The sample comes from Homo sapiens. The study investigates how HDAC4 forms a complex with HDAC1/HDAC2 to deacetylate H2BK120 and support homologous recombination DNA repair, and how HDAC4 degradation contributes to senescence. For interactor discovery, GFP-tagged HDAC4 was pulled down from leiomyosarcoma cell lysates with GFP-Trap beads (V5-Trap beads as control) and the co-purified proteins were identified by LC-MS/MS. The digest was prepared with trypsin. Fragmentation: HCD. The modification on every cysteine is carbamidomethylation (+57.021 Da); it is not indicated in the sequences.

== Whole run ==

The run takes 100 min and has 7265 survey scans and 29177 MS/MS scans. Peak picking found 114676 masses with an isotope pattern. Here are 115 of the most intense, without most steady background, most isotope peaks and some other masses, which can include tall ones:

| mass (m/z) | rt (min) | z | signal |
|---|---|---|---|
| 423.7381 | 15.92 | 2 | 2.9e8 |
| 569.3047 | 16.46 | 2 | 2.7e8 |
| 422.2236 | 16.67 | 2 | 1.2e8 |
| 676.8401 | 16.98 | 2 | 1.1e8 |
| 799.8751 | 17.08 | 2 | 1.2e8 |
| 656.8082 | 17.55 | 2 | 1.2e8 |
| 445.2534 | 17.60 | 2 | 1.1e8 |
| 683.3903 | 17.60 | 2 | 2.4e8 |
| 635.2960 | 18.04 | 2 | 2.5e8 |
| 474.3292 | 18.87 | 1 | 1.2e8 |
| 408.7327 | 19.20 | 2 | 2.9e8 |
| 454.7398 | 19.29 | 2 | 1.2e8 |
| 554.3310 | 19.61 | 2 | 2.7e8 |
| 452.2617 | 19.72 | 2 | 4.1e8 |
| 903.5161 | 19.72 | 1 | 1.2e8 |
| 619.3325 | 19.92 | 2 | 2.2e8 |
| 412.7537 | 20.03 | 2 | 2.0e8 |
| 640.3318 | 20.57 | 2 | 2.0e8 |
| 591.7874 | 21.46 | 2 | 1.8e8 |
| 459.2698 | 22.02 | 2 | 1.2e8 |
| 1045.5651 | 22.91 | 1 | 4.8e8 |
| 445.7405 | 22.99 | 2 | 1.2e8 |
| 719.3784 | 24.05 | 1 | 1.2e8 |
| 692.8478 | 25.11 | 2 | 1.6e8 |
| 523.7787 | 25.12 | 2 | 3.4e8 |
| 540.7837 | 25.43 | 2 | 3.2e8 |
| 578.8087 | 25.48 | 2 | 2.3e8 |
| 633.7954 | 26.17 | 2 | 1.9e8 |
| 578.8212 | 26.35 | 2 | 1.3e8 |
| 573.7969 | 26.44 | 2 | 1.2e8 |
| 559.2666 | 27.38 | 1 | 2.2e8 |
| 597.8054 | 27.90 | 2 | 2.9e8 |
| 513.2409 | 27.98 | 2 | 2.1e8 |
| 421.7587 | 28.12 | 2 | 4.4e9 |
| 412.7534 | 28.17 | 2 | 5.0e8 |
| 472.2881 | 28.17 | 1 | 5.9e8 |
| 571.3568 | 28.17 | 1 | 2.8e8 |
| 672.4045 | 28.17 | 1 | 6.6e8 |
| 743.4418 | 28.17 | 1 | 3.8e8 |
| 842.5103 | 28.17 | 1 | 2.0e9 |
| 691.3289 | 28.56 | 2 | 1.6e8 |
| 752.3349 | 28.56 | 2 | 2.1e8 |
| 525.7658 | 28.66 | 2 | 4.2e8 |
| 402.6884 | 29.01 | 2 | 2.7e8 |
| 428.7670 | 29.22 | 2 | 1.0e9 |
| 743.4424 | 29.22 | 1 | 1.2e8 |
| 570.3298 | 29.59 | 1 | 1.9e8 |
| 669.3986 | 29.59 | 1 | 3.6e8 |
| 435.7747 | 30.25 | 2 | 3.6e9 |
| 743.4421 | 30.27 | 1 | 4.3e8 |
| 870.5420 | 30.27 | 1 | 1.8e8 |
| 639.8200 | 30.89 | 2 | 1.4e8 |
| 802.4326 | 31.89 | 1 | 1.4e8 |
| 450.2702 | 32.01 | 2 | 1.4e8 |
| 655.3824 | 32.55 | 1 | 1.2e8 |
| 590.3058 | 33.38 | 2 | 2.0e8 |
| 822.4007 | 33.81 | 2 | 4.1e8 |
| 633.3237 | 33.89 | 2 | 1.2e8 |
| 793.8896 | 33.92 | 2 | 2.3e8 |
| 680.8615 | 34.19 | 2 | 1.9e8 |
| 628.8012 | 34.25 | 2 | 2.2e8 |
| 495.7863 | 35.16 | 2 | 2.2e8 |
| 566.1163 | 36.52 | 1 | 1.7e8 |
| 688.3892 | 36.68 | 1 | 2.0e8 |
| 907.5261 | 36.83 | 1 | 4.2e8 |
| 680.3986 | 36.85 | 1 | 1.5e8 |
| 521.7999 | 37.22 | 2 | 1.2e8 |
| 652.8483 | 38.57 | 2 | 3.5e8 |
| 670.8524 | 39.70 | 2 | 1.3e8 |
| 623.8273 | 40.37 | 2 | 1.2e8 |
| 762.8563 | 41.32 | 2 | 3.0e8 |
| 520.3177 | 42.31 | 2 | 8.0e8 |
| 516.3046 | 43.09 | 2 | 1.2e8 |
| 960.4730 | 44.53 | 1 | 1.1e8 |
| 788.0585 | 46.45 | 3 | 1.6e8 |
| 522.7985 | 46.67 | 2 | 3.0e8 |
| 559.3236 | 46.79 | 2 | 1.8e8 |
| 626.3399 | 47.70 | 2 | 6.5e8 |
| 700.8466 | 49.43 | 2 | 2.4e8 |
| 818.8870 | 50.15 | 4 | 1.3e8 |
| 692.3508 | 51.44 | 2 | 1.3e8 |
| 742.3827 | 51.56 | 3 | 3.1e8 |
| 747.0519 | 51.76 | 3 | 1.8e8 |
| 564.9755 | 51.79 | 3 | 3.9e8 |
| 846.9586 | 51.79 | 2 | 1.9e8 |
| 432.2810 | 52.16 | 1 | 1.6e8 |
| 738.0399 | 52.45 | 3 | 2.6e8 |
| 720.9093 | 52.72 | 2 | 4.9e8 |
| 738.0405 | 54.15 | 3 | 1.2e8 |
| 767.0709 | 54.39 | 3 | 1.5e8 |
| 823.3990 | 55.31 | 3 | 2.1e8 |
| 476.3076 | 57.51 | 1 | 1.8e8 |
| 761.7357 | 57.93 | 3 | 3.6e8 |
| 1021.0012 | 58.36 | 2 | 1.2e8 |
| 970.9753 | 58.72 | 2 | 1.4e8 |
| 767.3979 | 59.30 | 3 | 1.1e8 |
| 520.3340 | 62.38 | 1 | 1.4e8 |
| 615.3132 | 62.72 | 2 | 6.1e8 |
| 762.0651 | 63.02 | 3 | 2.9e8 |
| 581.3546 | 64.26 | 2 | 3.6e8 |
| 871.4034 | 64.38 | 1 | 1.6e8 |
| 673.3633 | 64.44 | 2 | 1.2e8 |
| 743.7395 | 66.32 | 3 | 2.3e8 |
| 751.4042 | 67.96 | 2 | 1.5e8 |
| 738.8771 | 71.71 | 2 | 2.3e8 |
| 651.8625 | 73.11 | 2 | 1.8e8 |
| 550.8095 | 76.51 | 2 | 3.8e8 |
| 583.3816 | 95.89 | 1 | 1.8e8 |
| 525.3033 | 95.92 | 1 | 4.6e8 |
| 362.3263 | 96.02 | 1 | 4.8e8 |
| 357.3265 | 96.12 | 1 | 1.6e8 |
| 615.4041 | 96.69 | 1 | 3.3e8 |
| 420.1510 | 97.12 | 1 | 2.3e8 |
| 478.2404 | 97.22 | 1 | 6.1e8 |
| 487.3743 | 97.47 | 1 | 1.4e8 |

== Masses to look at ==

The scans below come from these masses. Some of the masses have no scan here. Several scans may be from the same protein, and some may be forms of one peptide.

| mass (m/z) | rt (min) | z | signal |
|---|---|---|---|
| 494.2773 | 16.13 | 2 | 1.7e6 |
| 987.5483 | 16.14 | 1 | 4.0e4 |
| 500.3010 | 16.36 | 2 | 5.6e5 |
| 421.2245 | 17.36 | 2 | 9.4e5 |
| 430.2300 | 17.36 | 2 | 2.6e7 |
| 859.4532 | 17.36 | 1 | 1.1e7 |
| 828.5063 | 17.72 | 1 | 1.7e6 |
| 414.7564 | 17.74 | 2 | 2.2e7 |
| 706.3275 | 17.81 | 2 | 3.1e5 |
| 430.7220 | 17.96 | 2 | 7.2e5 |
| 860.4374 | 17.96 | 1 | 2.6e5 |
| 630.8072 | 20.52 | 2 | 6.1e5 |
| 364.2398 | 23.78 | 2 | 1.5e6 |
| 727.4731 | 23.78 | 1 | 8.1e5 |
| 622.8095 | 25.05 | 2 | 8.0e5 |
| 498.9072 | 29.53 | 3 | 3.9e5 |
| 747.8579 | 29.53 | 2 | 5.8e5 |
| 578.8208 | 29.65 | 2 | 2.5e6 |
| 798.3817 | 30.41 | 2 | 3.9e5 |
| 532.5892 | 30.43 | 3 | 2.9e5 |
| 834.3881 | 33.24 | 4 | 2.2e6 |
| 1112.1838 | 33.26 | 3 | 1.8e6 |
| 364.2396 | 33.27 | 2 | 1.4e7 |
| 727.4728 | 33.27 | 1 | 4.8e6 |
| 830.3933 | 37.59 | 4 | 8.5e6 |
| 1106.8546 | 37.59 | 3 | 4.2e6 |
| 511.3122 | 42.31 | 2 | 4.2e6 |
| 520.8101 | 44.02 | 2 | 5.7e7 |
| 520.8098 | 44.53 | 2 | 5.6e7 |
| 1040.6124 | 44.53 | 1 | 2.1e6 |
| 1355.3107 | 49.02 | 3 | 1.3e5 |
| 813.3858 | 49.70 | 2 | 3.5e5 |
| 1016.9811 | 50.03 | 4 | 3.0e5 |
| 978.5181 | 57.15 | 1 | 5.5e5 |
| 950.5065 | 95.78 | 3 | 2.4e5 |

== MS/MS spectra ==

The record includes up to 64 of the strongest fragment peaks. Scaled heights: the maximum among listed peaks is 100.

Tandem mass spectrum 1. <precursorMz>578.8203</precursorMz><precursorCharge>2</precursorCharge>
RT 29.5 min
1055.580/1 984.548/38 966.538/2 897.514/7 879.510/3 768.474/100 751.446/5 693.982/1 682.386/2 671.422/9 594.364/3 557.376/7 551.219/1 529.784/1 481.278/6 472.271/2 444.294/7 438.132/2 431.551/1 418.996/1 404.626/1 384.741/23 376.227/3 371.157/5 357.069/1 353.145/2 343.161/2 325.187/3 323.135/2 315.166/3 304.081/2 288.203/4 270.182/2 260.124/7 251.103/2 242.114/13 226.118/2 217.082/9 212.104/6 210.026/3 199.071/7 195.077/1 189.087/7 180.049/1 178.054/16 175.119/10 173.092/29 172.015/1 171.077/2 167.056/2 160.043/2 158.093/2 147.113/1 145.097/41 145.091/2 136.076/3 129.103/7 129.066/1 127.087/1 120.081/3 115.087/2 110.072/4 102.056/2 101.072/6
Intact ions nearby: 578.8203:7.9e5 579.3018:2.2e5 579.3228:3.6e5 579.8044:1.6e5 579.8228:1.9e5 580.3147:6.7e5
First choice: TASEPNLK(+27.99)LR, probable
Source protein: Histone deacetylase 4 (HDAC4, P56524)
Peaks accounted for: 175.12 y1, 288.20 y2, 444.29 y3, 557.38 y4, 671.42 y5, 768.47 y6, 384.74 y6²⁺, 897.51 y7, 984.55 y8, 1055.58 y9, 173.09 b2, 260.12 b3, 158.09 y1-NH3, 751.45 y6-NH3, 376.23 y6-NH3²⁺, 879.51 y7-H2O, 966.54 y8-H2O, 242.11 b3-H2O, 371.16 b4-H2O, 145.10 a2, 189.09 internal SE-CO, 199.07 internal SE-H2O, 212.10 internal PN, 217.08 internal SE, 270.18 internal LK(+27.99), 325.19 internal PNL, 481.28 internal PNLK(+27.99), 594.36 internal PNLK(+27.99)L, 102.06 immonium E

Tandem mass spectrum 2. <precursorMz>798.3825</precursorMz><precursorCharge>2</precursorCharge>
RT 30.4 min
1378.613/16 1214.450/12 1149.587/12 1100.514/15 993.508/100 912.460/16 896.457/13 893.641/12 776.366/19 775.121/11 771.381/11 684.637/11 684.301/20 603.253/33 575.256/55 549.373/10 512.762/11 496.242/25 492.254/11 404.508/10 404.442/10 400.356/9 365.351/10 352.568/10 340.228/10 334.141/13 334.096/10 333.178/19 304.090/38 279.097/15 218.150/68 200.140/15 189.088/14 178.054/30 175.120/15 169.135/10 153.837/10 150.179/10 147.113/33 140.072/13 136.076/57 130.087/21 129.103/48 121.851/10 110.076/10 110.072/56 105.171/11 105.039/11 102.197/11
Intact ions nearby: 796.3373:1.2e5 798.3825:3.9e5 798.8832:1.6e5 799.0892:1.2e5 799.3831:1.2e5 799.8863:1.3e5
First choice: TSYNHPVLGMYDAK, confident
Source protein: Histone deacetylase 4 (HDAC4, P56524)
Peaks accounted for: 147.11 y1, 218.15 y2, 333.18 y3, 496.24 y4, 684.30 y6, 896.46 y8, 993.51 y9, 189.09 b2, 603.25 b5, 912.46 b8, 1100.51 b10, 1378.61 b12, 129.10 y1-H2O, 130.09 y1-NH3, 200.14 y2-H2O, 334.14 b3-H2O, 575.26 a5, 279.10 internal YD, 110.07 immonium H, 136.08 immonium Y

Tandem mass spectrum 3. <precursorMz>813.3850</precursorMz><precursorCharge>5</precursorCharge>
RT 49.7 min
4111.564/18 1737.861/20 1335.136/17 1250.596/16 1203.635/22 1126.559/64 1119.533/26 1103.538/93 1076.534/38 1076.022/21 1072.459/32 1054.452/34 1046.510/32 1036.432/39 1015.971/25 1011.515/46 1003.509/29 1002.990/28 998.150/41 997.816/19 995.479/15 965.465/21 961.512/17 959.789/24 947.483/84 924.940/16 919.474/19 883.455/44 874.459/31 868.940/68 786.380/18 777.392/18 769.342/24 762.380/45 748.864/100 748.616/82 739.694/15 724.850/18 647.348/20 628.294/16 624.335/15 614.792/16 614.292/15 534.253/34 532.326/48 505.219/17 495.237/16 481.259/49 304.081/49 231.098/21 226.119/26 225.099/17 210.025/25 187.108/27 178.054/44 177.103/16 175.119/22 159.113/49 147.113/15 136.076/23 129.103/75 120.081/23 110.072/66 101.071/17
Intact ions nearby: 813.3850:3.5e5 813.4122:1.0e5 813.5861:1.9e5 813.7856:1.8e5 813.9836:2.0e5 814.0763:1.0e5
First choice: TQHSSLDQ(+0.98)SSPPQSGVSTSYNHPVLGMYDAKDDFPLR, likely; or TQ(+0.98)HSSLDQSSPPQSGVSTSYNHPVLGMYDAKDDFPLR, unlikely
Source protein: Histone deacetylase 4 (HDAC4, P56524)
Peaks accounted for (top candidate): 175.12 y1, 532.33 y4, 647.35 y5, 762.38 y6, 961.51 y8, 481.26 y8²⁺, 1076.53 y9, 868.94 y15²⁺, 1076.02 y18²⁺, 1119.53 y19²⁺, 1335.14 y24²⁺, 965.47 y26³⁺, 997.82 y27³⁺, 769.34 b7, 1072.46 b10, 1054.45 b10-H2O, 101.07 immonium Q, 110.07 immonium H, 120.08 immonium F, 136.08 immonium Y, 998.15 y27³⁺ isotope

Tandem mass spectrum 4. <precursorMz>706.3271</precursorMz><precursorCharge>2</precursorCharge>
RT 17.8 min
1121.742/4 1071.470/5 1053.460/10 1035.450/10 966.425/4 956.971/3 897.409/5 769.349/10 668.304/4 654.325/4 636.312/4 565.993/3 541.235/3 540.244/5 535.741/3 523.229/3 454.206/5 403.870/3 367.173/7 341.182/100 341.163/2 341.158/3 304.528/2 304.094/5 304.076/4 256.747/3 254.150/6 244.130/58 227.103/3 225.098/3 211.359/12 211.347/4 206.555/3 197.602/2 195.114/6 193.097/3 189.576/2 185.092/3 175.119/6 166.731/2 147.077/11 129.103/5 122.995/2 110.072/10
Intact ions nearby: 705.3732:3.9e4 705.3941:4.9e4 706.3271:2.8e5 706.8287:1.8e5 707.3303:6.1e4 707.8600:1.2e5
First choice: TQHSSLDQSSPPQ, confident
Source protein: Histone deacetylase 4 (HDAC4, P56524)
Peaks accounted for: 147.08 y1, 244.13 y2, 341.18 y3, 367.17 b3, 454.21 b4, 541.24 b5, 654.33 b6, 769.35 b7, 897.41 b8, 1071.47 b10, 227.10 y2-NH3, 523.23 b5-H2O, 636.31 b6-H2O, 966.43 b9-H2O, 1053.46 b10-H2O, 185.09 internal SP, 195.11 internal PP, 225.10 internal HS, 110.07 immonium H

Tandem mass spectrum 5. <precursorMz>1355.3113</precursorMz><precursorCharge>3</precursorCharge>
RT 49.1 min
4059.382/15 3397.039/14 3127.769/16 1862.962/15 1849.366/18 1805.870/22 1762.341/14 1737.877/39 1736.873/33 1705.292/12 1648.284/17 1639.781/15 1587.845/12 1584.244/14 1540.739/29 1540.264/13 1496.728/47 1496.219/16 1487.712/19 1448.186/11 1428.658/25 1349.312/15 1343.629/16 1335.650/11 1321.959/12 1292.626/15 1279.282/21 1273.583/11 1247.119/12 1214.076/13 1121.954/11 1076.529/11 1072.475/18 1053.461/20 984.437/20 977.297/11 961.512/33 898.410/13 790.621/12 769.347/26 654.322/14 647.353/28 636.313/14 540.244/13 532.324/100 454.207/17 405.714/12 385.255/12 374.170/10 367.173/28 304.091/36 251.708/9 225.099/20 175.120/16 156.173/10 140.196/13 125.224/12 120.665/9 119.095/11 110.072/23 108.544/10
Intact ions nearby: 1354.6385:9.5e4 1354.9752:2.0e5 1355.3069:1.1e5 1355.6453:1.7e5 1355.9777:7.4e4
First choice: TQHSSLDQSSPPQSGVSTSYN(+0.98)HPVLGMYDAKDDFPLR isolated at M+1, probable
Source protein: Histone deacetylase 4 (HDAC4, P56524)
Peaks accounted for: 175.12 y1, 385.26 y3, 532.32 y4, 647.35 y5, 961.51 y8, 1076.53 y9, 1540.74 y13, 1736.87 y15, 1214.08 y21²⁺, 1335.65 y24²⁺, 1448.19 y26²⁺, 1496.73 y27²⁺, 1705.29 y31²⁺, 367.17 b3, 454.21 b4, 654.32 b6, 769.35 b7, 984.44 b9, 1487.71 y27-H2O²⁺, 636.31 b6-H2O, 1053.46 b10-H2O, 1349.31 p-NH3³⁺, 225.10 internal HS, 110.07 immonium H, 1737.88 y15 isotope

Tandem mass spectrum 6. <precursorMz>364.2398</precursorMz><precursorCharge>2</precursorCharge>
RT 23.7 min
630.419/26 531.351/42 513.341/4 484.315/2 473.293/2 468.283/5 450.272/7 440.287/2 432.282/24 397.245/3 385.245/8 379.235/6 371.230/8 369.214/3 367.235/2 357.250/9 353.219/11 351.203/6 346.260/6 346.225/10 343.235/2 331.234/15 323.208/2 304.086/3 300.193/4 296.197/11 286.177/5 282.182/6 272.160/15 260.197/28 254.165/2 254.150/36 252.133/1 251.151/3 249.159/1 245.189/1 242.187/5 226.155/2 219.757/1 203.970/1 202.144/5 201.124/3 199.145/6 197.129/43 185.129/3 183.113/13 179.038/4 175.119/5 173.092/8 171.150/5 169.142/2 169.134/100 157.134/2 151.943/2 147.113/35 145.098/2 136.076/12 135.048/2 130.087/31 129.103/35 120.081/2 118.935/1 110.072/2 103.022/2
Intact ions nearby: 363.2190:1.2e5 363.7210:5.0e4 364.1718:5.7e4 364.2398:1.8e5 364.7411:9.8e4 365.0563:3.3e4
First choice: PVVTALK, confident
Source protein: Histone deacetylase 4 (HDAC4, P56524)
Peaks accounted for: 147.11 y1, 260.20 y2, 331.23 y3, 432.28 y4, 531.35 y5, 630.42 y6, 197.13 b2, 296.20 b3, 397.25 b4, 468.28 b5, 129.10 y1-H2O, 130.09 y1-NH3, 242.19 y2-H2O, 513.34 y5-H2O, 379.24 b4-H2O, 450.27 b5-H2O, 169.13 a2, 440.29 a5, 145.10 internal TA-CO, 157.13 internal AL-CO, 171.15 internal VV-CO, 173.09 internal TA, 183.11 internal VT-H2O, 185.13 internal AL, 199.15 internal VV, 201.12 internal VT, 254.15 internal VTA-H2O, 272.16 internal VTA, 282.18 internal VVT-H2O, 286.18 internal TAL, 300.19 internal VVT, 371.23 internal VVTA, 385.25 internal VTAL

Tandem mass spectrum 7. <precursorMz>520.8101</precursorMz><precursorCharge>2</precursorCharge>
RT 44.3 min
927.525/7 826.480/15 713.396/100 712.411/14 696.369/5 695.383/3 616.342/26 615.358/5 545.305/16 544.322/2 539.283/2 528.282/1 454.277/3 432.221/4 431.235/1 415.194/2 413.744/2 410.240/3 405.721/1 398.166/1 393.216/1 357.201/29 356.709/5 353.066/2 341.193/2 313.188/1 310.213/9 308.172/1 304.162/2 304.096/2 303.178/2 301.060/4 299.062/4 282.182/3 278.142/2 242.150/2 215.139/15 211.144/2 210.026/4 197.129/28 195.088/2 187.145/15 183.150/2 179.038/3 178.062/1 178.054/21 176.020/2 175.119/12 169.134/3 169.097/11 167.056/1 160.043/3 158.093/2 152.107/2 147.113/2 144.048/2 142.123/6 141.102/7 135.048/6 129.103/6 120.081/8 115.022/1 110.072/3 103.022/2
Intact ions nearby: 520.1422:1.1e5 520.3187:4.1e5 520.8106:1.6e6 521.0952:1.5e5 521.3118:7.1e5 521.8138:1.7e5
First choice: LTLPALQQ(+0.98)R, likely; or LTLPALQ(+0.98)QR, unlikely
The site of the modification is ambiguous.
Source protein: Histone deacetylase 4 (HDAC4, P56524)
Peaks accounted for (top candidate): 175.12 y1, 304.16 y2, 432.22 y3, 545.31 y4, 616.34 y5, 713.40 y6, 357.20 y6²⁺, 826.48 y7, 413.74 y7²⁺, 927.53 y8, 215.14 b2, 158.09 y1-NH3, 415.19 y3-NH3, 528.28 y4-NH3, 696.37 y6-NH3, 197.13 b2-H2O, 310.21 b3-H2O, 187.15 a2, 141.10 internal PA-CO, 169.10 internal PA, 183.15 internal LP-CO, 211.14 internal LP, 242.15 internal LQ, 282.18 internal LPA, 313.19 internal ALQ, 410.24 internal PALQ, 539.28 internal PALQQ(+0.98)

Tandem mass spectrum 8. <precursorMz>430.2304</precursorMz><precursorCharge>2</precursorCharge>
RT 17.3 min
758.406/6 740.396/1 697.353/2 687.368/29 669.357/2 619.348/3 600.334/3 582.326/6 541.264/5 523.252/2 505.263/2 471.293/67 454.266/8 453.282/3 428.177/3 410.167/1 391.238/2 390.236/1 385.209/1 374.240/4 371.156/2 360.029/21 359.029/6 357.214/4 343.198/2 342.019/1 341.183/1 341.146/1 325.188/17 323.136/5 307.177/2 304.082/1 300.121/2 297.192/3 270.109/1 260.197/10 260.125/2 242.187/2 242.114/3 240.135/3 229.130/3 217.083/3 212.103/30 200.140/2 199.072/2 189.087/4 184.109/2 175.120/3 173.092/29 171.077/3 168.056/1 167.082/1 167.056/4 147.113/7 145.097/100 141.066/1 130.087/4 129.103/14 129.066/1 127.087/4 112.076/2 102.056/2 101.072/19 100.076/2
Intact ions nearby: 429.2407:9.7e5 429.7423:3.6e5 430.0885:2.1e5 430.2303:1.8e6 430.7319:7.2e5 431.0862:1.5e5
Relative to scan 1, this peptide measures about 297.18 Da lighter. Shared peaks include that scan's b2 and b3. Moved by the same mass: that scan's y3 to 147.11 (y1 here), y4 to 260.20 (y2 here), y5 to 374.24 (y3 here), y6 to 471.29 (y4 here), y7 to 600.33 (y5 here).
First choice: TASEPNLK, confident
Source protein: Histone deacetylase 4 (HDAC4, P56524) (or a close relative)
Peaks accounted for: 147.11 y1, 260.20 y2, 374.24 y3, 471.29 y4, 600.33 y5, 687.37 y6, 758.41 y7, 173.09 b2, 260.13 b3, 129.10 y1-H2O, 130.09 y1-NH3, 242.19 y2-H2O, 357.21 y3-NH3, 453.28 y4-H2O, 454.27 y4-NH3, 582.33 y5-H2O, 669.36 y6-H2O, 740.40 y7-H2O, 242.11 b3-H2O, 371.16 b4-H2O, 145.10 a2, 184.11 internal PN-CO, 189.09 internal SE-CO, 199.07 internal SE-H2O, 212.10 internal PN, 217.08 internal SE, 323.14 internal EPN-H2O, 325.19 internal PNL, 341.15 internal EPN, 428.18 internal SEPN, 102.06 immonium E

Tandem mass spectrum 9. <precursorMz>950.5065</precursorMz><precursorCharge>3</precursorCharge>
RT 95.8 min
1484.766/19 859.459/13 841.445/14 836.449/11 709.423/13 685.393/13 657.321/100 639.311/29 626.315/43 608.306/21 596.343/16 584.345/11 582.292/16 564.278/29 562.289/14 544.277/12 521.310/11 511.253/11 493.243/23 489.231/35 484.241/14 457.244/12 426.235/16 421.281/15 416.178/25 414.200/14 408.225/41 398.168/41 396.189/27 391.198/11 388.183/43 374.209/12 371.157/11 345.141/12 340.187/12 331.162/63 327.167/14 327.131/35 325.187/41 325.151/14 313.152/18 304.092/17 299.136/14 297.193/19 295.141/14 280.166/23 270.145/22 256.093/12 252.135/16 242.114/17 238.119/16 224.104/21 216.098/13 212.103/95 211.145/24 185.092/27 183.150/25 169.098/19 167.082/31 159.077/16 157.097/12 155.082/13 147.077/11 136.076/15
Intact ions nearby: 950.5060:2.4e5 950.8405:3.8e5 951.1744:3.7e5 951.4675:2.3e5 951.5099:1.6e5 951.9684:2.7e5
First choice: EGSAAPLPLYTSPSLPNITLGLPATGPSAG, probable
Source protein: Histone deacetylase 4 (HDAC4, P56524)
Peaks accounted for: 147.08 y2, 331.16 y4, 388.18 y5, 489.23 y6, 657.32 y8, 345.14 b4, 416.18 b5, 626.32 b7, 836.45 b9, 1484.77 b15, 216.10 y3-H2O, 313.15 y4-H2O, 639.31 y8-H2O, 256.09 b3-H2O, 327.13 b4-H2O, 398.17 b5-H2O, 608.31 b7-H2O, 159.08 a2, 224.10 internal GPS-H2O, 242.11 internal GPS, 252.14 internal PAT-H2O, 270.15 internal PAT, 325.19 internal LPN, 327.17 internal SAAP, 374.21 internal PLY, 421.28 internal PLPL, 426.24 internal PNIT, 511.25 internal PATGPS, 562.29 internal PLYTS, 584.35 internal PLPLY, 596.34 internal PNITLG, 685.39 internal PLPLYT, 136.08 immonium Y

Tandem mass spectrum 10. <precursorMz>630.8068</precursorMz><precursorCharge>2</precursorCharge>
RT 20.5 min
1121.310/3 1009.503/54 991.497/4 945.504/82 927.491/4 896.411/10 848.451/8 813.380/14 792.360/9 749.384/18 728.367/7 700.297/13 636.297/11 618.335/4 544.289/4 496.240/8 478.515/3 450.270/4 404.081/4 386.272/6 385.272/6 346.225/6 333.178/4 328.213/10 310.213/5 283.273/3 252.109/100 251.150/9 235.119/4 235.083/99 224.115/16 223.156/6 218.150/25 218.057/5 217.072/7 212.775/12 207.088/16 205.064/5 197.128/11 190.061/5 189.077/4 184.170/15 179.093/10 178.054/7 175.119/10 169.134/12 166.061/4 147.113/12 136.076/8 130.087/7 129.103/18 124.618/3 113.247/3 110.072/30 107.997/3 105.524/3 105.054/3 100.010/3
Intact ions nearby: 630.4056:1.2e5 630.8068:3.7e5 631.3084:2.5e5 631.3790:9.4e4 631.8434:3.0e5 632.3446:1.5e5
Compared with scan 2, the neutral mass is about 335.15 Da lighter. Recurring here: scan 2's y1, y2, y3 and y4.
First choice: NHPVLGM(+15.99)YDAK, confident
Source protein: Histone deacetylase 4 (HDAC4, P56524)
Peaks accounted for: 147.11 y1, 218.15 y2, 333.18 y3, 496.24 y4, 700.30 y6, 813.38 y7, 1009.50 y9, 252.11 b2, 618.34 b6, 129.10 y1-H2O, 130.09 y1-NH3, 636.30 y6-CH4SO, 749.38 y7-CH4SO, 848.45 y8-CH4SO, 945.50 y9-CH4SO, 991.50 y9-H2O, 235.08 b2-NH3, 544.29 b5-NH3, 224.12 a2, 169.13 internal PV-CO, 197.13 internal PV, 205.06 internal GM(+15.99), 235.12 internal HP, 310.21 internal PVL, 110.07 immonium H, 136.08 immonium Y

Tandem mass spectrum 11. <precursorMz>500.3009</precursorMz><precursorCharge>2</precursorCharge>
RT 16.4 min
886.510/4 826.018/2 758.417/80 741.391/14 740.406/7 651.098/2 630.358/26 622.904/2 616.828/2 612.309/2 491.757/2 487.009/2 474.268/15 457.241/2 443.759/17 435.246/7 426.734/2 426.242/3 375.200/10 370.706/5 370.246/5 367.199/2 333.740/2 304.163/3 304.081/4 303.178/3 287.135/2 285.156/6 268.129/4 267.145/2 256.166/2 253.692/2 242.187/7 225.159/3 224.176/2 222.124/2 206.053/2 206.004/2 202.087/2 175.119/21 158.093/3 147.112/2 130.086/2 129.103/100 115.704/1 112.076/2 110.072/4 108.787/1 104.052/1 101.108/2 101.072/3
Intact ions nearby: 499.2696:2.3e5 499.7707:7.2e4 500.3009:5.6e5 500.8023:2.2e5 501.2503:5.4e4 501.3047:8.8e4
First choice: LKQK(+27.99)VAER, probable
Source protein: Histone deacetylase 4 (HDAC4, P56524) (or a close relative)
Peaks accounted for: 175.12 y1, 304.16 y2, 375.20 y3, 474.27 y4, 630.36 y5, 758.42 y6, 886.51 y7, 443.76 y7²⁺, 242.19 b2, 370.25 b3, 158.09 y1-NH3, 287.14 y2-NH3, 457.24 y4-NH3, 740.41 y6-H2O, 741.39 y6-NH3, 370.71 y6-H2O²⁺, 435.25 y7-NH3²⁺, 224.18 b2-H2O, 225.16 b2-NH3, 256.17 internal K(+27.99)V, 285.16 internal QK(+27.99), 101.07 immonium Q, 101.11 immonium K

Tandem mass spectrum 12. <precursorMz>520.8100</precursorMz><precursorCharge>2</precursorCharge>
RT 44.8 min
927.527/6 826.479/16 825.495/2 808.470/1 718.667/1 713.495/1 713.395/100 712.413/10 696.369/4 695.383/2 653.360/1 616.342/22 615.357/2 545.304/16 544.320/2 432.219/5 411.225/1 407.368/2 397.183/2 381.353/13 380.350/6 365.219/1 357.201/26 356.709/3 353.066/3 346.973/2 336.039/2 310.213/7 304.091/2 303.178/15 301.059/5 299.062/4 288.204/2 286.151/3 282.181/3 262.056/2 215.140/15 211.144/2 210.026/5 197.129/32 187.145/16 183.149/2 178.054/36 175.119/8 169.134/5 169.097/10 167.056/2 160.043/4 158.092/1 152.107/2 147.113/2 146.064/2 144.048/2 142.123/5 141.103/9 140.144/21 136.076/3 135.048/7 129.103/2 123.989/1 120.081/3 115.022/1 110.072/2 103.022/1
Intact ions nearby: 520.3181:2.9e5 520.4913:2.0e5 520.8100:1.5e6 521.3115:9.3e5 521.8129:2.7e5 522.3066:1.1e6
First choice: LTLPALQ(+0.98)QR, confident
Source protein: Histone deacetylase 4 (HDAC4, P56524)
Peaks accounted for: 175.12 y1, 303.18 y2, 432.22 y3, 545.30 y4, 616.34 y5, 713.40 y6, 357.20 y6²⁺, 826.48 y7, 927.53 y8, 215.14 b2, 158.09 y1-NH3, 286.15 y2-NH3, 696.37 y6-NH3, 197.13 b2-H2O, 310.21 b3-H2O, 187.15 a2, 141.10 internal PA-CO, 169.10 internal PA, 183.15 internal LP-CO, 211.14 internal LP, 282.18 internal LPA, 411.23 internal PALQ(+0.98)

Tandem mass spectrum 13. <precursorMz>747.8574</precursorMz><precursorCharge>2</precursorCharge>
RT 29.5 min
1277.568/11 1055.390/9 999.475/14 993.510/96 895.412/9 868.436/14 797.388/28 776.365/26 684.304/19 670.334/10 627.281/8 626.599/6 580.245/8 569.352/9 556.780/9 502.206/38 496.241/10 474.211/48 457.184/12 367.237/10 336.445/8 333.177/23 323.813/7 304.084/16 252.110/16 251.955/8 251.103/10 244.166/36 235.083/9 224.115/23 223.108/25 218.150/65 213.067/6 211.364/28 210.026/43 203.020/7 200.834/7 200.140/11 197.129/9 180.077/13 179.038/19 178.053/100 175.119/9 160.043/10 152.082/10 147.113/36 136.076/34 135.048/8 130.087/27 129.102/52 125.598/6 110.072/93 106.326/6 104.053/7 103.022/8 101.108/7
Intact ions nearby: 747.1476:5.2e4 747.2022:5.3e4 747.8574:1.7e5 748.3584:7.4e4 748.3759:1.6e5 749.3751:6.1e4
Relative to scan 2, the neutral mass is about 101.05 Da lighter. Recurring here: scan 2's y1, y2, y3, y4, y6 and y9. Moved by the same mass: scan 2's b5 to 502.21 (b4 here), b10 to 999.48 (b9 here), b12 to 1277.57 (b11 here).
First choice: SYNHPVLGMYDAK, confident
Source protein: Histone deacetylase 4 (HDAC4, P56524)
Peaks accounted for: 147.11 y1, 218.15 y2, 333.18 y3, 496.24 y4, 627.28 y5, 684.30 y6, 797.39 y7, 993.51 y9, 251.10 b2, 502.21 b4, 868.44 b8, 999.48 b9, 1277.57 b11, 129.10 y1-H2O, 130.09 y1-NH3, 200.14 y2-H2O, 556.78 y10-H2O²⁺, 223.11 a2, 474.21 a4, 197.13 internal PV, 224.12 internal NH-CO, 252.11 internal NH, 367.24 internal PVLG, 101.11 immonium K, 104.05 immonium M, 110.07 immonium H, 136.08 immonium Y

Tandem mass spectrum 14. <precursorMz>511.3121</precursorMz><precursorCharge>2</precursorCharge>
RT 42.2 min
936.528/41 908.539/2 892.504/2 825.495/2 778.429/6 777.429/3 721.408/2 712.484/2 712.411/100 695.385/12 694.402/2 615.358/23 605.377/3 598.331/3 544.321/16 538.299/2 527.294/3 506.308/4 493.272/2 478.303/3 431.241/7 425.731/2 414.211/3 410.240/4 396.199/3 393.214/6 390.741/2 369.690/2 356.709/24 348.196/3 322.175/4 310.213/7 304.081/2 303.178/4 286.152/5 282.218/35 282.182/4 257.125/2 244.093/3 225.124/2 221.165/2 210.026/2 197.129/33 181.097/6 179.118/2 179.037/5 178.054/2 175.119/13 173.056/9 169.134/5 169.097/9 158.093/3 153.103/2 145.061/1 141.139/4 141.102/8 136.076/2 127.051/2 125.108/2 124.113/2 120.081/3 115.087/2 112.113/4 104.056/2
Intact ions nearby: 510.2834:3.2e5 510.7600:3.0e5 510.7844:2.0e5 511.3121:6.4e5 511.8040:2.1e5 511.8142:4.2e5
Relative to scan 12, the neutral mass is about 19.00 Da lighter. Shared peaks include scan 12's y1 and y2. Moved by the same mass: scan 12's y8 to 908.54.
First choice: LT(-18.01)LPALQQR, probable
Source protein: Histone deacetylase 4 (HDAC4, P56524)
Peaks accounted for: 175.12 y1, 303.18 y2, 431.24 y3, 544.32 y4, 615.36 y5, 712.41 y6, 356.71 y6²⁺, 825.50 y7, 908.54 y8, 197.13 b2, 310.21 b3, 478.30 b5, 158.09 y1-NH3, 286.15 y2-NH3, 414.21 y3-NH3, 527.29 y4-NH3, 598.33 y5-NH3, 695.39 y6-NH3, 348.20 y6-NH3²⁺, 179.12 b2-H2O, 169.13 a2, 282.22 a3, 141.10 internal PA-CO, 169.10 internal PA, 257.13 internal QQ, 282.18 internal LPA, 410.24 internal PALQ, 538.30 internal PALQQ

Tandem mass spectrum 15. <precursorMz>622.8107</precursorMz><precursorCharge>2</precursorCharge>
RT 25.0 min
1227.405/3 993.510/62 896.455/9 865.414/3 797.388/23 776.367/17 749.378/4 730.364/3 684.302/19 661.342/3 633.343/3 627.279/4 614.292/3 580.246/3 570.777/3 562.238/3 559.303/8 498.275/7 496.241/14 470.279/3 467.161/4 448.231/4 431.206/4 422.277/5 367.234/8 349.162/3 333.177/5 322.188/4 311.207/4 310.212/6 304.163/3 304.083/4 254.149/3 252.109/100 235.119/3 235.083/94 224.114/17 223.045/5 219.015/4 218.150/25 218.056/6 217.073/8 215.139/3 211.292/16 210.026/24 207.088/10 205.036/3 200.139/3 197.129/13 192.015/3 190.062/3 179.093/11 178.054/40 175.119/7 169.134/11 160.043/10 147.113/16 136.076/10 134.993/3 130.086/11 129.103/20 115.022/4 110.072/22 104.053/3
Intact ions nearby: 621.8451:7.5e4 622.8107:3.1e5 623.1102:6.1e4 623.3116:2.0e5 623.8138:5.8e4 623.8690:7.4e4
Relative to scan 10, this peptide measures about 15.99 Da lighter. The peaks in common include that scan's b2, y1, y2, y3 and y4. Shifted by that mass: that scan's y6 to 684.30, y7 to 797.39, y9 to 993.51.
First choice: NHPVLGMYDAK, confident
Source protein: Histone deacetylase 4 (HDAC4, P56524)
Peaks accounted for: 147.11 y1, 218.15 y2, 333.18 y3, 496.24 y4, 627.28 y5, 684.30 y6, 797.39 y7, 896.46 y8, 993.51 y9, 252.11 b2, 349.16 b3, 448.23 b4, 749.38 b7, 129.10 y1-H2O, 130.09 y1-NH3, 200.14 y2-H2O, 235.08 b2-NH3, 431.21 b4-NH3, 224.11 a2, 614.29 p-NH3²⁺, 169.13 internal PV-CO, 197.13 internal PV, 235.12 internal HP, 310.21 internal PVL, 367.23 internal PVLG, 467.16 internal GMYD, 498.28 internal PVLGM, 661.34 internal PVLGMY, 104.05 immonium M, 110.07 immonium H, 136.08 immonium Y

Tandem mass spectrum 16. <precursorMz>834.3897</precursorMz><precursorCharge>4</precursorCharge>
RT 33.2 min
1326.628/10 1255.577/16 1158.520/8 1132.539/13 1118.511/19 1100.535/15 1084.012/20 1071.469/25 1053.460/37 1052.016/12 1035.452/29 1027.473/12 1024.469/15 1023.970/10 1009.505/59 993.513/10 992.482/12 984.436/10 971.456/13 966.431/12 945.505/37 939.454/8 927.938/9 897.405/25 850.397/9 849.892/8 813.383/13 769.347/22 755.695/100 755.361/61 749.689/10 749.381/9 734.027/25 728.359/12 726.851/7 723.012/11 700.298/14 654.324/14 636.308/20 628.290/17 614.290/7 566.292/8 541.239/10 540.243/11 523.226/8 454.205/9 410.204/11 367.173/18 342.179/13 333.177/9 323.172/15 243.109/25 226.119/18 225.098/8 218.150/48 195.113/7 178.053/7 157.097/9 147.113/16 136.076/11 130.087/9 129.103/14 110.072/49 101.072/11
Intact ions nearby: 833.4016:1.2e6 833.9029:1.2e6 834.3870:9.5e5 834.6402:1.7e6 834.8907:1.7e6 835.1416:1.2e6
Compared with scan 10, the neutral mass is about 2073.93 Da heavier. The peaks in common include that scan's y1, y2, y3, y6, y7 and y9.
First choice: TQHSSLDQSSPPQSGVSTSYNHPVLGM(+15.99)YDAK, confident
Source protein: Histone deacetylase 4 (HDAC4, P56524)
Peaks accounted for: 147.11 y1, 218.15 y2, 333.18 y3, 700.30 y6, 813.38 y7, 1009.51 y9, 849.89 y15²⁺, 927.94 y17²⁺, 971.46 y18²⁺, 1084.01 y20²⁺, 723.01 y20³⁺, 1132.54 y21²⁺, 755.36 y21³⁺, 367.17 b3, 454.21 b4, 541.24 b5, 654.32 b6, 769.35 b7, 897.41 b8, 984.44 b9, 1071.47 b10, 129.10 y1-H2O, 130.09 y1-NH3, 749.38 y7-CH4SO, 945.51 y9-CH4SO, 992.48 y9-NH3, 939.45 y18-CH4SO²⁺, 1052.02 y20-CH4SO²⁺, 1100.54 y21-CH4SO²⁺, 523.23 b5-H2O, 636.31 b6-H2O, 966.43 b9-H2O, 1053.46 b10-H2O, 157.10 internal GV, 195.11 internal PP, 225.10 internal HS, 226.12 internal PQ, 323.17 internal PPQ, 410.20 internal SPPQ, 566.29 internal PPQSGV, 101.07 immonium Q, 110.07 immonium H, 136.08 immonium Y, 755.70 y21³⁺ isotope, 850.40 y15²⁺ isotope

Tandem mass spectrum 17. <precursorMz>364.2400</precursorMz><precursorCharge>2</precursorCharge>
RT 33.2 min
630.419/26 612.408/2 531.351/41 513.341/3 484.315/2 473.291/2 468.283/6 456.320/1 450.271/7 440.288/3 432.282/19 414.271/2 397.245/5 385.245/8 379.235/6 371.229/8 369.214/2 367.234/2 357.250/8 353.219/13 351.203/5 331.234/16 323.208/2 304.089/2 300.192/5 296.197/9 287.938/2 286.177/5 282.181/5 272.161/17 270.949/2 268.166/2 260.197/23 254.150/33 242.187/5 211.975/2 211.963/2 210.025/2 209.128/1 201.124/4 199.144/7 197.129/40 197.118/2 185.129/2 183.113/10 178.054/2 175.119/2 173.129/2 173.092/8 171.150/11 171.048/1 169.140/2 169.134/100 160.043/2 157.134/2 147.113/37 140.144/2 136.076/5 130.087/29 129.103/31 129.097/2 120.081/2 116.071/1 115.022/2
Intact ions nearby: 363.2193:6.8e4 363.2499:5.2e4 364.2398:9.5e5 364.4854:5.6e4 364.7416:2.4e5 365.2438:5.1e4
The same precursor as scan 6, but 9 min later. Recurring here: that scan's b4, b5, y1, y2, y3, y4, y5 and y6.
First choice: PVVTALK, confident
Source protein: Histone deacetylase 4 (HDAC4, P56524)
Peaks accounted for: 147.11 y1, 260.20 y2, 331.23 y3, 432.28 y4, 531.35 y5, 630.42 y6, 197.13 b2, 296.20 b3, 397.25 b4, 468.28 b5, 129.10 y1-H2O, 130.09 y1-NH3, 242.19 y2-H2O, 414.27 y4-H2O, 513.34 y5-H2O, 612.41 y6-H2O, 379.24 b4-H2O, 450.27 b5-H2O, 169.13 a2, 440.29 a5, 157.13 internal AL-CO, 171.15 internal VV-CO, 173.09 internal TA, 173.13 internal VT-CO, 183.11 internal VT-H2O, 185.13 internal AL, 199.14 internal VV, 201.12 internal VT, 254.15 internal VTA-H2O, 268.17 internal TAL-H2O, 272.16 internal VTA, 282.18 internal VVT-H2O, 286.18 internal TAL, 300.19 internal VVT, 371.23 internal VVTA, 385.25 internal VTAL

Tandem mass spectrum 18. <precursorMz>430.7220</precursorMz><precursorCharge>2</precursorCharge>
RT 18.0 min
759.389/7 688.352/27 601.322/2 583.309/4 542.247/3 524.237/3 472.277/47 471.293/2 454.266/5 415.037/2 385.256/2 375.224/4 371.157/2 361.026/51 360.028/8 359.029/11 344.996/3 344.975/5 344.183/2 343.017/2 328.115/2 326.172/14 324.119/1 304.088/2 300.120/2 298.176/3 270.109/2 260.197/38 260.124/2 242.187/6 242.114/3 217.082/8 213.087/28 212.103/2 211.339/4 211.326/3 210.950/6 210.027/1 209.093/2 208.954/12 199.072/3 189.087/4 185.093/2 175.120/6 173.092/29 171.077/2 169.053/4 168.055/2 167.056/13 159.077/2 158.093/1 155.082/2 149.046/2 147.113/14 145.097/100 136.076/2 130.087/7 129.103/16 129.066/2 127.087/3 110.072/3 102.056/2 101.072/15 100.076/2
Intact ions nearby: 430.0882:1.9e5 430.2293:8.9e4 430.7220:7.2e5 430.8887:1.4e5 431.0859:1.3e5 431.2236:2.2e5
Against scan 8, this peptide measures about 0.98 Da heavier. Recurring here: that scan's b2, b3, y1 and y2. Shifted by that mass: that scan's y3 to 375.22, y4 to 472.28, y5 to 601.32, y6 to 688.35, y7 to 759.39.
First choice: TASEPN(+0.98)LK, confident
Source protein: Histone deacetylase 4 (HDAC4, P56524) (or a close relative)
Peaks accounted for: 147.11 y1, 260.20 y2, 375.22 y3, 472.28 y4, 601.32 y5, 688.35 y6, 759.39 y7, 173.09 b2, 260.12 b3, 129.10 y1-H2O, 130.09 y1-NH3, 242.19 y2-H2O, 454.27 y4-H2O, 583.31 y5-H2O, 155.08 b2-H2O, 242.11 b3-H2O, 371.16 b4-H2O, 145.10 a2, 159.08 internal AS, 185.09 internal PN(+0.98)-CO, 189.09 internal SE-CO, 199.07 internal SE-H2O, 213.09 internal PN(+0.98), 217.08 internal SE, 326.17 internal PN(+0.98)L, 102.06 immonium E

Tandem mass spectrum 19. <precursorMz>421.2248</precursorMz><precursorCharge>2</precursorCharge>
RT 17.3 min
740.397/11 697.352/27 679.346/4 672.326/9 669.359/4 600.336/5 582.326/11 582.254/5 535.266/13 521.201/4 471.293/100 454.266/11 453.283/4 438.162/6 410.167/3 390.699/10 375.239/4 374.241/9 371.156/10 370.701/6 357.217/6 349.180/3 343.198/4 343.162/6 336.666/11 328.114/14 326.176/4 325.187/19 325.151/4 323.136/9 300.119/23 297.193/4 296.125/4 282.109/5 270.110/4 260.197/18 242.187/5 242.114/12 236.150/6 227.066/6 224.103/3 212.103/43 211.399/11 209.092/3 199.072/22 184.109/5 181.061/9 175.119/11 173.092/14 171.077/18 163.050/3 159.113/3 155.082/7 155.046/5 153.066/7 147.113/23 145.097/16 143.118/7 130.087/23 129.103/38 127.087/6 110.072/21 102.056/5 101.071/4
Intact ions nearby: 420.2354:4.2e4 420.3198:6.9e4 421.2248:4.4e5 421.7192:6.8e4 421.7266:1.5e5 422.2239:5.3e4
Against scan 8, the neutral mass is about 18.01 Da lighter. Recurring here: scan 8's b2, y1, y2, y3, y4 and y5. Moved by the same mass: that scan's b3 to 242.11, y6 to 669.36, y7 to 740.40.
First choice: TAS(-18.01)EPNLK, probable
Source protein: Histone deacetylase 4 (HDAC4, P56524) (or a close relative)
Peaks accounted for: 147.11 y1, 260.20 y2, 374.24 y3, 471.29 y4, 236.15 y4²⁺, 600.34 y5, 669.36 y6, 740.40 y7, 370.70 y7²⁺, 173.09 b2, 242.11 b3, 371.16 b4, 582.25 b6, 129.10 y1-H2O, 130.09 y1-NH3, 242.19 y2-H2O, 357.22 y3-NH3, 453.28 y4-H2O, 454.27 y4-NH3, 582.33 y5-H2O, 326.18 y6-H2O²⁺, 155.08 b2-H2O, 224.10 b3-H2O, 145.10 a2, 343.16 a4, 171.08 internal S(-18.01)E-CO, 181.06 internal S(-18.01)E-H2O, 184.11 internal PN-CO, 199.07 internal S(-18.01)E, 212.10 internal PN, 270.11 internal AS(-18.01)E, 296.13 internal S(-18.01)EP, 325.19 internal PNL, 410.17 internal S(-18.01)EPN, 102.06 immonium E

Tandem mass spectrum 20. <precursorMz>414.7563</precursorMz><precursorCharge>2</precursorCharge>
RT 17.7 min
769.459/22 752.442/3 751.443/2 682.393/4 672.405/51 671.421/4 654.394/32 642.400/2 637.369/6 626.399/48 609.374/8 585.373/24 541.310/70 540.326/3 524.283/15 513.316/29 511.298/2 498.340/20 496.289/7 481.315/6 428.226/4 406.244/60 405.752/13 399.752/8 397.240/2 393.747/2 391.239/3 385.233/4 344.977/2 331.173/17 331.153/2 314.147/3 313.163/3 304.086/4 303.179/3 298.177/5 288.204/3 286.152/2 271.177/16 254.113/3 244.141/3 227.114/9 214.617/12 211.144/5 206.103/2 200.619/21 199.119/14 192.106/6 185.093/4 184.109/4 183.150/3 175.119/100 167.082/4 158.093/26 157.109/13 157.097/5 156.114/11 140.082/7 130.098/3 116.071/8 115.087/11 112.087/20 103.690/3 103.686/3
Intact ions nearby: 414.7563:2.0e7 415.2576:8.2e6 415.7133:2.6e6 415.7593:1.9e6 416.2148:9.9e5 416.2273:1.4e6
First choice: RSSPLLR, confident
Source protein: Histone deacetylase 4 (HDAC4, P56524) (or a close relative)
Peaks accounted for: 175.12 y1, 288.20 y2, 498.34 y4, 585.37 y5, 672.41 y6, 244.14 b2, 331.17 b3, 428.23 b4, 214.62 b4²⁺, 541.31 b5, 654.39 b6, 157.11 y1-H2O, 158.09 y1-NH3, 271.18 y2-NH3, 481.32 y4-NH3, 227.11 b2-NH3, 313.16 b3-H2O, 314.15 b3-NH3, 206.10 b4-NH3²⁺, 524.28 b5-NH3, 637.37 b6-NH3, 303.18 a3, 513.32 a5, 626.40 a6, 405.75 p-H2O²⁺, 406.24 p-NH3²⁺, 157.10 internal SP-CO, 167.08 internal SP-H2O, 183.15 internal PL-CO, 185.09 internal SP, 211.14 internal PL, 298.18 internal SPL, 112.09 immonium R-NH3

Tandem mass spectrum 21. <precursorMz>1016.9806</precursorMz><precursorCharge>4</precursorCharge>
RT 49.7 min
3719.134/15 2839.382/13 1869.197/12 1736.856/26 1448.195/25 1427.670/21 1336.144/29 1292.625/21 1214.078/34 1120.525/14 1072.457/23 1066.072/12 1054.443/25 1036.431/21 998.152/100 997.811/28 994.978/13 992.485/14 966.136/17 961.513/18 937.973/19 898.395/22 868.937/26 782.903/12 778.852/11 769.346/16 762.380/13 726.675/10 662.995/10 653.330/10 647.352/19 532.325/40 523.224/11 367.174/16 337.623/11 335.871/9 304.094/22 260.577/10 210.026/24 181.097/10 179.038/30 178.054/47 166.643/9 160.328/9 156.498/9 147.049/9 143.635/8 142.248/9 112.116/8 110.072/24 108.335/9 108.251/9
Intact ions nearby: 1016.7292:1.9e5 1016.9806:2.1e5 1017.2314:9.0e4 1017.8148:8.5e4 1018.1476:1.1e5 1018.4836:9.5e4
First choice: TQHSSLDQ(+0.98)SSPPQSGVSTSYNHPVLGMYDAKDDFPLR isolated at M+2, likely; or TQHSSLDQSSPPQSGVSTSYN(+0.98)HPVLGMYDAKDDFPLR isolated at M+2, unlikely
Source protein: Histone deacetylase 4 (HDAC4, P56524)
Peaks accounted for (top candidate): 532.33 y4, 647.35 y5, 762.38 y6, 961.51 y8, 1427.67 y12, 1736.86 y15, 868.94 y15²⁺, 997.81 y27³⁺, 367.17 b3, 769.35 b7, 898.40 b8, 1072.46 b10, 523.22 b5-H2O, 1054.44 b10-H2O, 110.07 immonium H, 998.15 y27³⁺ isotope

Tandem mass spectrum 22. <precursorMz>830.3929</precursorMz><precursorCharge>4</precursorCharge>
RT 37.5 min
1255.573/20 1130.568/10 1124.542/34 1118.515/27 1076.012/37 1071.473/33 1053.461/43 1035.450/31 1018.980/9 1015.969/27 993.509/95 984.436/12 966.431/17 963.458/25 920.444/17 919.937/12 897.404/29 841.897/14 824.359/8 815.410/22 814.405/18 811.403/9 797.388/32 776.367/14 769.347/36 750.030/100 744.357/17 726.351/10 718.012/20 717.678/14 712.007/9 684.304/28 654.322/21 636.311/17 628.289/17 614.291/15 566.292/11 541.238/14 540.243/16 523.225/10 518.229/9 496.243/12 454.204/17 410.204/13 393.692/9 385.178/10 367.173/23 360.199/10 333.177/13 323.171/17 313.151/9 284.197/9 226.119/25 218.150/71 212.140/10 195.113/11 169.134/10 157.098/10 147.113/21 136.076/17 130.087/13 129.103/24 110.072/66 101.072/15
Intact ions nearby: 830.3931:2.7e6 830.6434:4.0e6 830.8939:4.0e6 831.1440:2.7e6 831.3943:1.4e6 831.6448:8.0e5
Against scan 16, this peptide measures about 15.99 Da lighter. Recurring here: that scan's b6, b7, b8, b9, b10, y1, y2 and y3. Moved by the same mass, divided by the ion's charge: that scan's y6 to 684.30, y7 to 797.39, y9 to 993.51, y15²⁺ to 841.90, y17²⁺ to 919.94.
First choice: TQHSSLDQSSPPQSGVSTSYNHPVLGMYDAK, confident
Source protein: Histone deacetylase 4 (HDAC4, P56524)
Peaks accounted for: 147.11 y1, 218.15 y2, 333.18 y3, 496.24 y4, 684.30 y6, 797.39 y7, 993.51 y9, 1130.57 y10, 841.90 y15²⁺, 919.94 y17²⁺, 963.46 y18²⁺, 1076.01 y20²⁺, 717.68 y20³⁺, 1124.54 y21²⁺, 750.03 y21³⁺, 367.17 b3, 454.20 b4, 541.24 b5, 654.32 b6, 769.35 b7, 385.18 b7²⁺, 897.40 b8, 984.44 b9, 1071.47 b10, 129.10 y1-H2O, 130.09 y1-NH3, 614.29 y11-NH3²⁺, 1018.98 y19-NH3²⁺, 523.23 b5-H2O, 636.31 b6-H2O, 966.43 b9-H2O, 1053.46 b10-H2O, 157.10 internal GV, 195.11 internal PP, 226.12 internal PQ, 313.15 internal PQS, 323.17 internal PPQ, 410.20 internal SPPQ, 566.29 internal PPQSGV, 101.07 immonium Q, 110.07 immonium H, 136.08 immonium Y, 718.01 y20³⁺ isotope, 920.44 y17²⁺ isotope

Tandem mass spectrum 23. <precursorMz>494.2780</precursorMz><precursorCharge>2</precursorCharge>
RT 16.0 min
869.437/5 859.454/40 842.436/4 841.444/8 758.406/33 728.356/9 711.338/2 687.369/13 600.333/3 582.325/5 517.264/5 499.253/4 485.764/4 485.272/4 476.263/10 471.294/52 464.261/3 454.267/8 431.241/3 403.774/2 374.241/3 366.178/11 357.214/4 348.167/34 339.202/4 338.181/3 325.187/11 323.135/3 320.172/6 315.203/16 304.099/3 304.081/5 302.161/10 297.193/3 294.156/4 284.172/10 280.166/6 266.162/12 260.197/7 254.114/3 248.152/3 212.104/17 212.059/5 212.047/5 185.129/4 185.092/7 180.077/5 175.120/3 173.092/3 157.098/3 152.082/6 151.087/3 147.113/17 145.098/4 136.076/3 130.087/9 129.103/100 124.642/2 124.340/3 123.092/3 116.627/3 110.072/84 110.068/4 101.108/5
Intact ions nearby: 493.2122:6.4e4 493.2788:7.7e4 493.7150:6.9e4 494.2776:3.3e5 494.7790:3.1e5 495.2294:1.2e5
Compared with scan 8, this peptide measures about 128.10 Da heavier. The peaks in common include scan 8's y1, y2, y3, y4, y5, y6 and y7.
First choice: KTASEPNLK, confident
Source protein: Histone deacetylase 4 (HDAC4, P56524) (or a close relative)
Peaks accounted for: 147.11 y1, 260.20 y2, 374.24 y3, 471.29 y4, 600.33 y5, 687.37 y6, 758.41 y7, 859.45 y8, 517.26 b5, 728.36 b7, 841.44 b8, 129.10 y1-H2O, 130.09 y1-NH3, 357.21 y3-NH3, 454.27 y4-NH3, 582.33 y5-H2O, 842.44 y8-NH3, 499.25 b5-H2O, 711.34 b7-NH3, 101.11 a1, 485.27 p-H2O²⁺, 485.76 p-NH3²⁺, 325.19 internal PNL

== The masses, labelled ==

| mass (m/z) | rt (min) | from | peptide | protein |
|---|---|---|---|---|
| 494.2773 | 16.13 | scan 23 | KTASEPNLK | HDAC4 (or a close relative) |
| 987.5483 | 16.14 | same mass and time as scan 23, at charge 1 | KTASEPNLK | HDAC4 (or a close relative) |
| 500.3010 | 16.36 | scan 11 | LKQK(+27.99)VAER | HDAC4 (or a close relative) |
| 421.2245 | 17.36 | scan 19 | TAS(-18.01)EPNLK | HDAC4 (or a close relative) |
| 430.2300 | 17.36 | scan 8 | TASEPNLK | HDAC4 (or a close relative) |
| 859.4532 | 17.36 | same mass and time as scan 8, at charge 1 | TASEPNLK | HDAC4 (or a close relative) |
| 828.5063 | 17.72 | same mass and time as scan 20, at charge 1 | RSSPLLR | HDAC4 (or a close relative) |
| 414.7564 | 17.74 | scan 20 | RSSPLLR | HDAC4 (or a close relative) |
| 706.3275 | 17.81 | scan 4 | TQHSSLDQSSPPQ | HDAC4 |
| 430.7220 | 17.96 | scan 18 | TASEPN(+0.98)LK | HDAC4 (or a close relative) |
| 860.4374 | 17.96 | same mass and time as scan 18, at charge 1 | TASEPN(+0.98)LK | HDAC4 (or a close relative) |
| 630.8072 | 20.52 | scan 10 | NHPVLGM(+15.99)YDAK | HDAC4 |
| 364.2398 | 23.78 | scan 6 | PVVTALK | HDAC4 |
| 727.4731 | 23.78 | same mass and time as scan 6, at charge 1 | PVVTALK | HDAC4 |
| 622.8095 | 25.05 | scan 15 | NHPVLGMYDAK | HDAC4 |
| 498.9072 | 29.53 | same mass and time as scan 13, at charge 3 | SYNHPVLGMYDAK | HDAC4 |
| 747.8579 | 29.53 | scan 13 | SYNHPVLGMYDAK | HDAC4 |
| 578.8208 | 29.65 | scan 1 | TASEPNLK(+27.99)LR | HDAC4 |
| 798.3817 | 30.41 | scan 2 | TSYNHPVLGMYDAK | HDAC4 |
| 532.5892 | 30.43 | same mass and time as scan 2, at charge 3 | TSYNHPVLGMYDAK | HDAC4 |
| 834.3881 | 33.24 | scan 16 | TQHSSLDQSSPPQSGVSTSYNHPVLGM(+15.99)YDAK | HDAC4 |
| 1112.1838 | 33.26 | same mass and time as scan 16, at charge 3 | TQHSSLDQSSPPQSGVSTSYNHPVLGM(+15.99)YDAK | HDAC4 |
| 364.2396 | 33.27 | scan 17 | PVVTALK | HDAC4 |
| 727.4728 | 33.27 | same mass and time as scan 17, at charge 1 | PVVTALK | HDAC4 |
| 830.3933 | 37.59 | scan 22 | TQHSSLDQSSPPQSGVSTSYNHPVLGMYDAK | HDAC4 |
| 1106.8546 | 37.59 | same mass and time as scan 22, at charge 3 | TQHSSLDQSSPPQSGVSTSYNHPVLGMYDAK | HDAC4 |
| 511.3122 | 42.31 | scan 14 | LT(-18.01)LPALQQR | HDAC4 |
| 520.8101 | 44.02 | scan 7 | LTLPALQQ(+0.98)R (site uncertain) | HDAC4 |
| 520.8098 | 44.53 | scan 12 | LTLPALQ(+0.98)QR | HDAC4 |
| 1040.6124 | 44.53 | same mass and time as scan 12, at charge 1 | LTLPALQ(+0.98)QR | HDAC4 |
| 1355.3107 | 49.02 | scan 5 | TQHSSLDQSSPPQSGVSTSYN(+0.98)HPVLGMYDAKDDFPLR isolated at M+1 | HDAC4 |
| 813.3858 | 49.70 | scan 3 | TQHSSLDQ(+0.98)SSPPQSGVSTSYNHPVLGMYDAKDDFPLR (uncertain) | HDAC4 |
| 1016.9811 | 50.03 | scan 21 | TQHSSLDQ(+0.98)SSPPQSGVSTSYNHPVLGMYDAKDDFPLR isolated at M+2 (uncertain) | HDAC4 |
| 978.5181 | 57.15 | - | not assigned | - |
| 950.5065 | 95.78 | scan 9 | EGSAAPLPLYTSPSLPNITLGLPATGPSAG | HDAC4 |

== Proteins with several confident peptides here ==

- Scans 1, 2, 3, 4, 5, 6, 7, 8, 9, 10, 11, 12, 13, 14, 15, 16, 17, 18, 19, 20, 21, 22 and 23: 14 peptides of Histone deacetylase 4 (HDAC4, P56524). These scans cover residues 206-253, 256-270, 275-281, 337-366 and 376-384 of its 1084 residues. 4 of the peptides could also come from a close relative.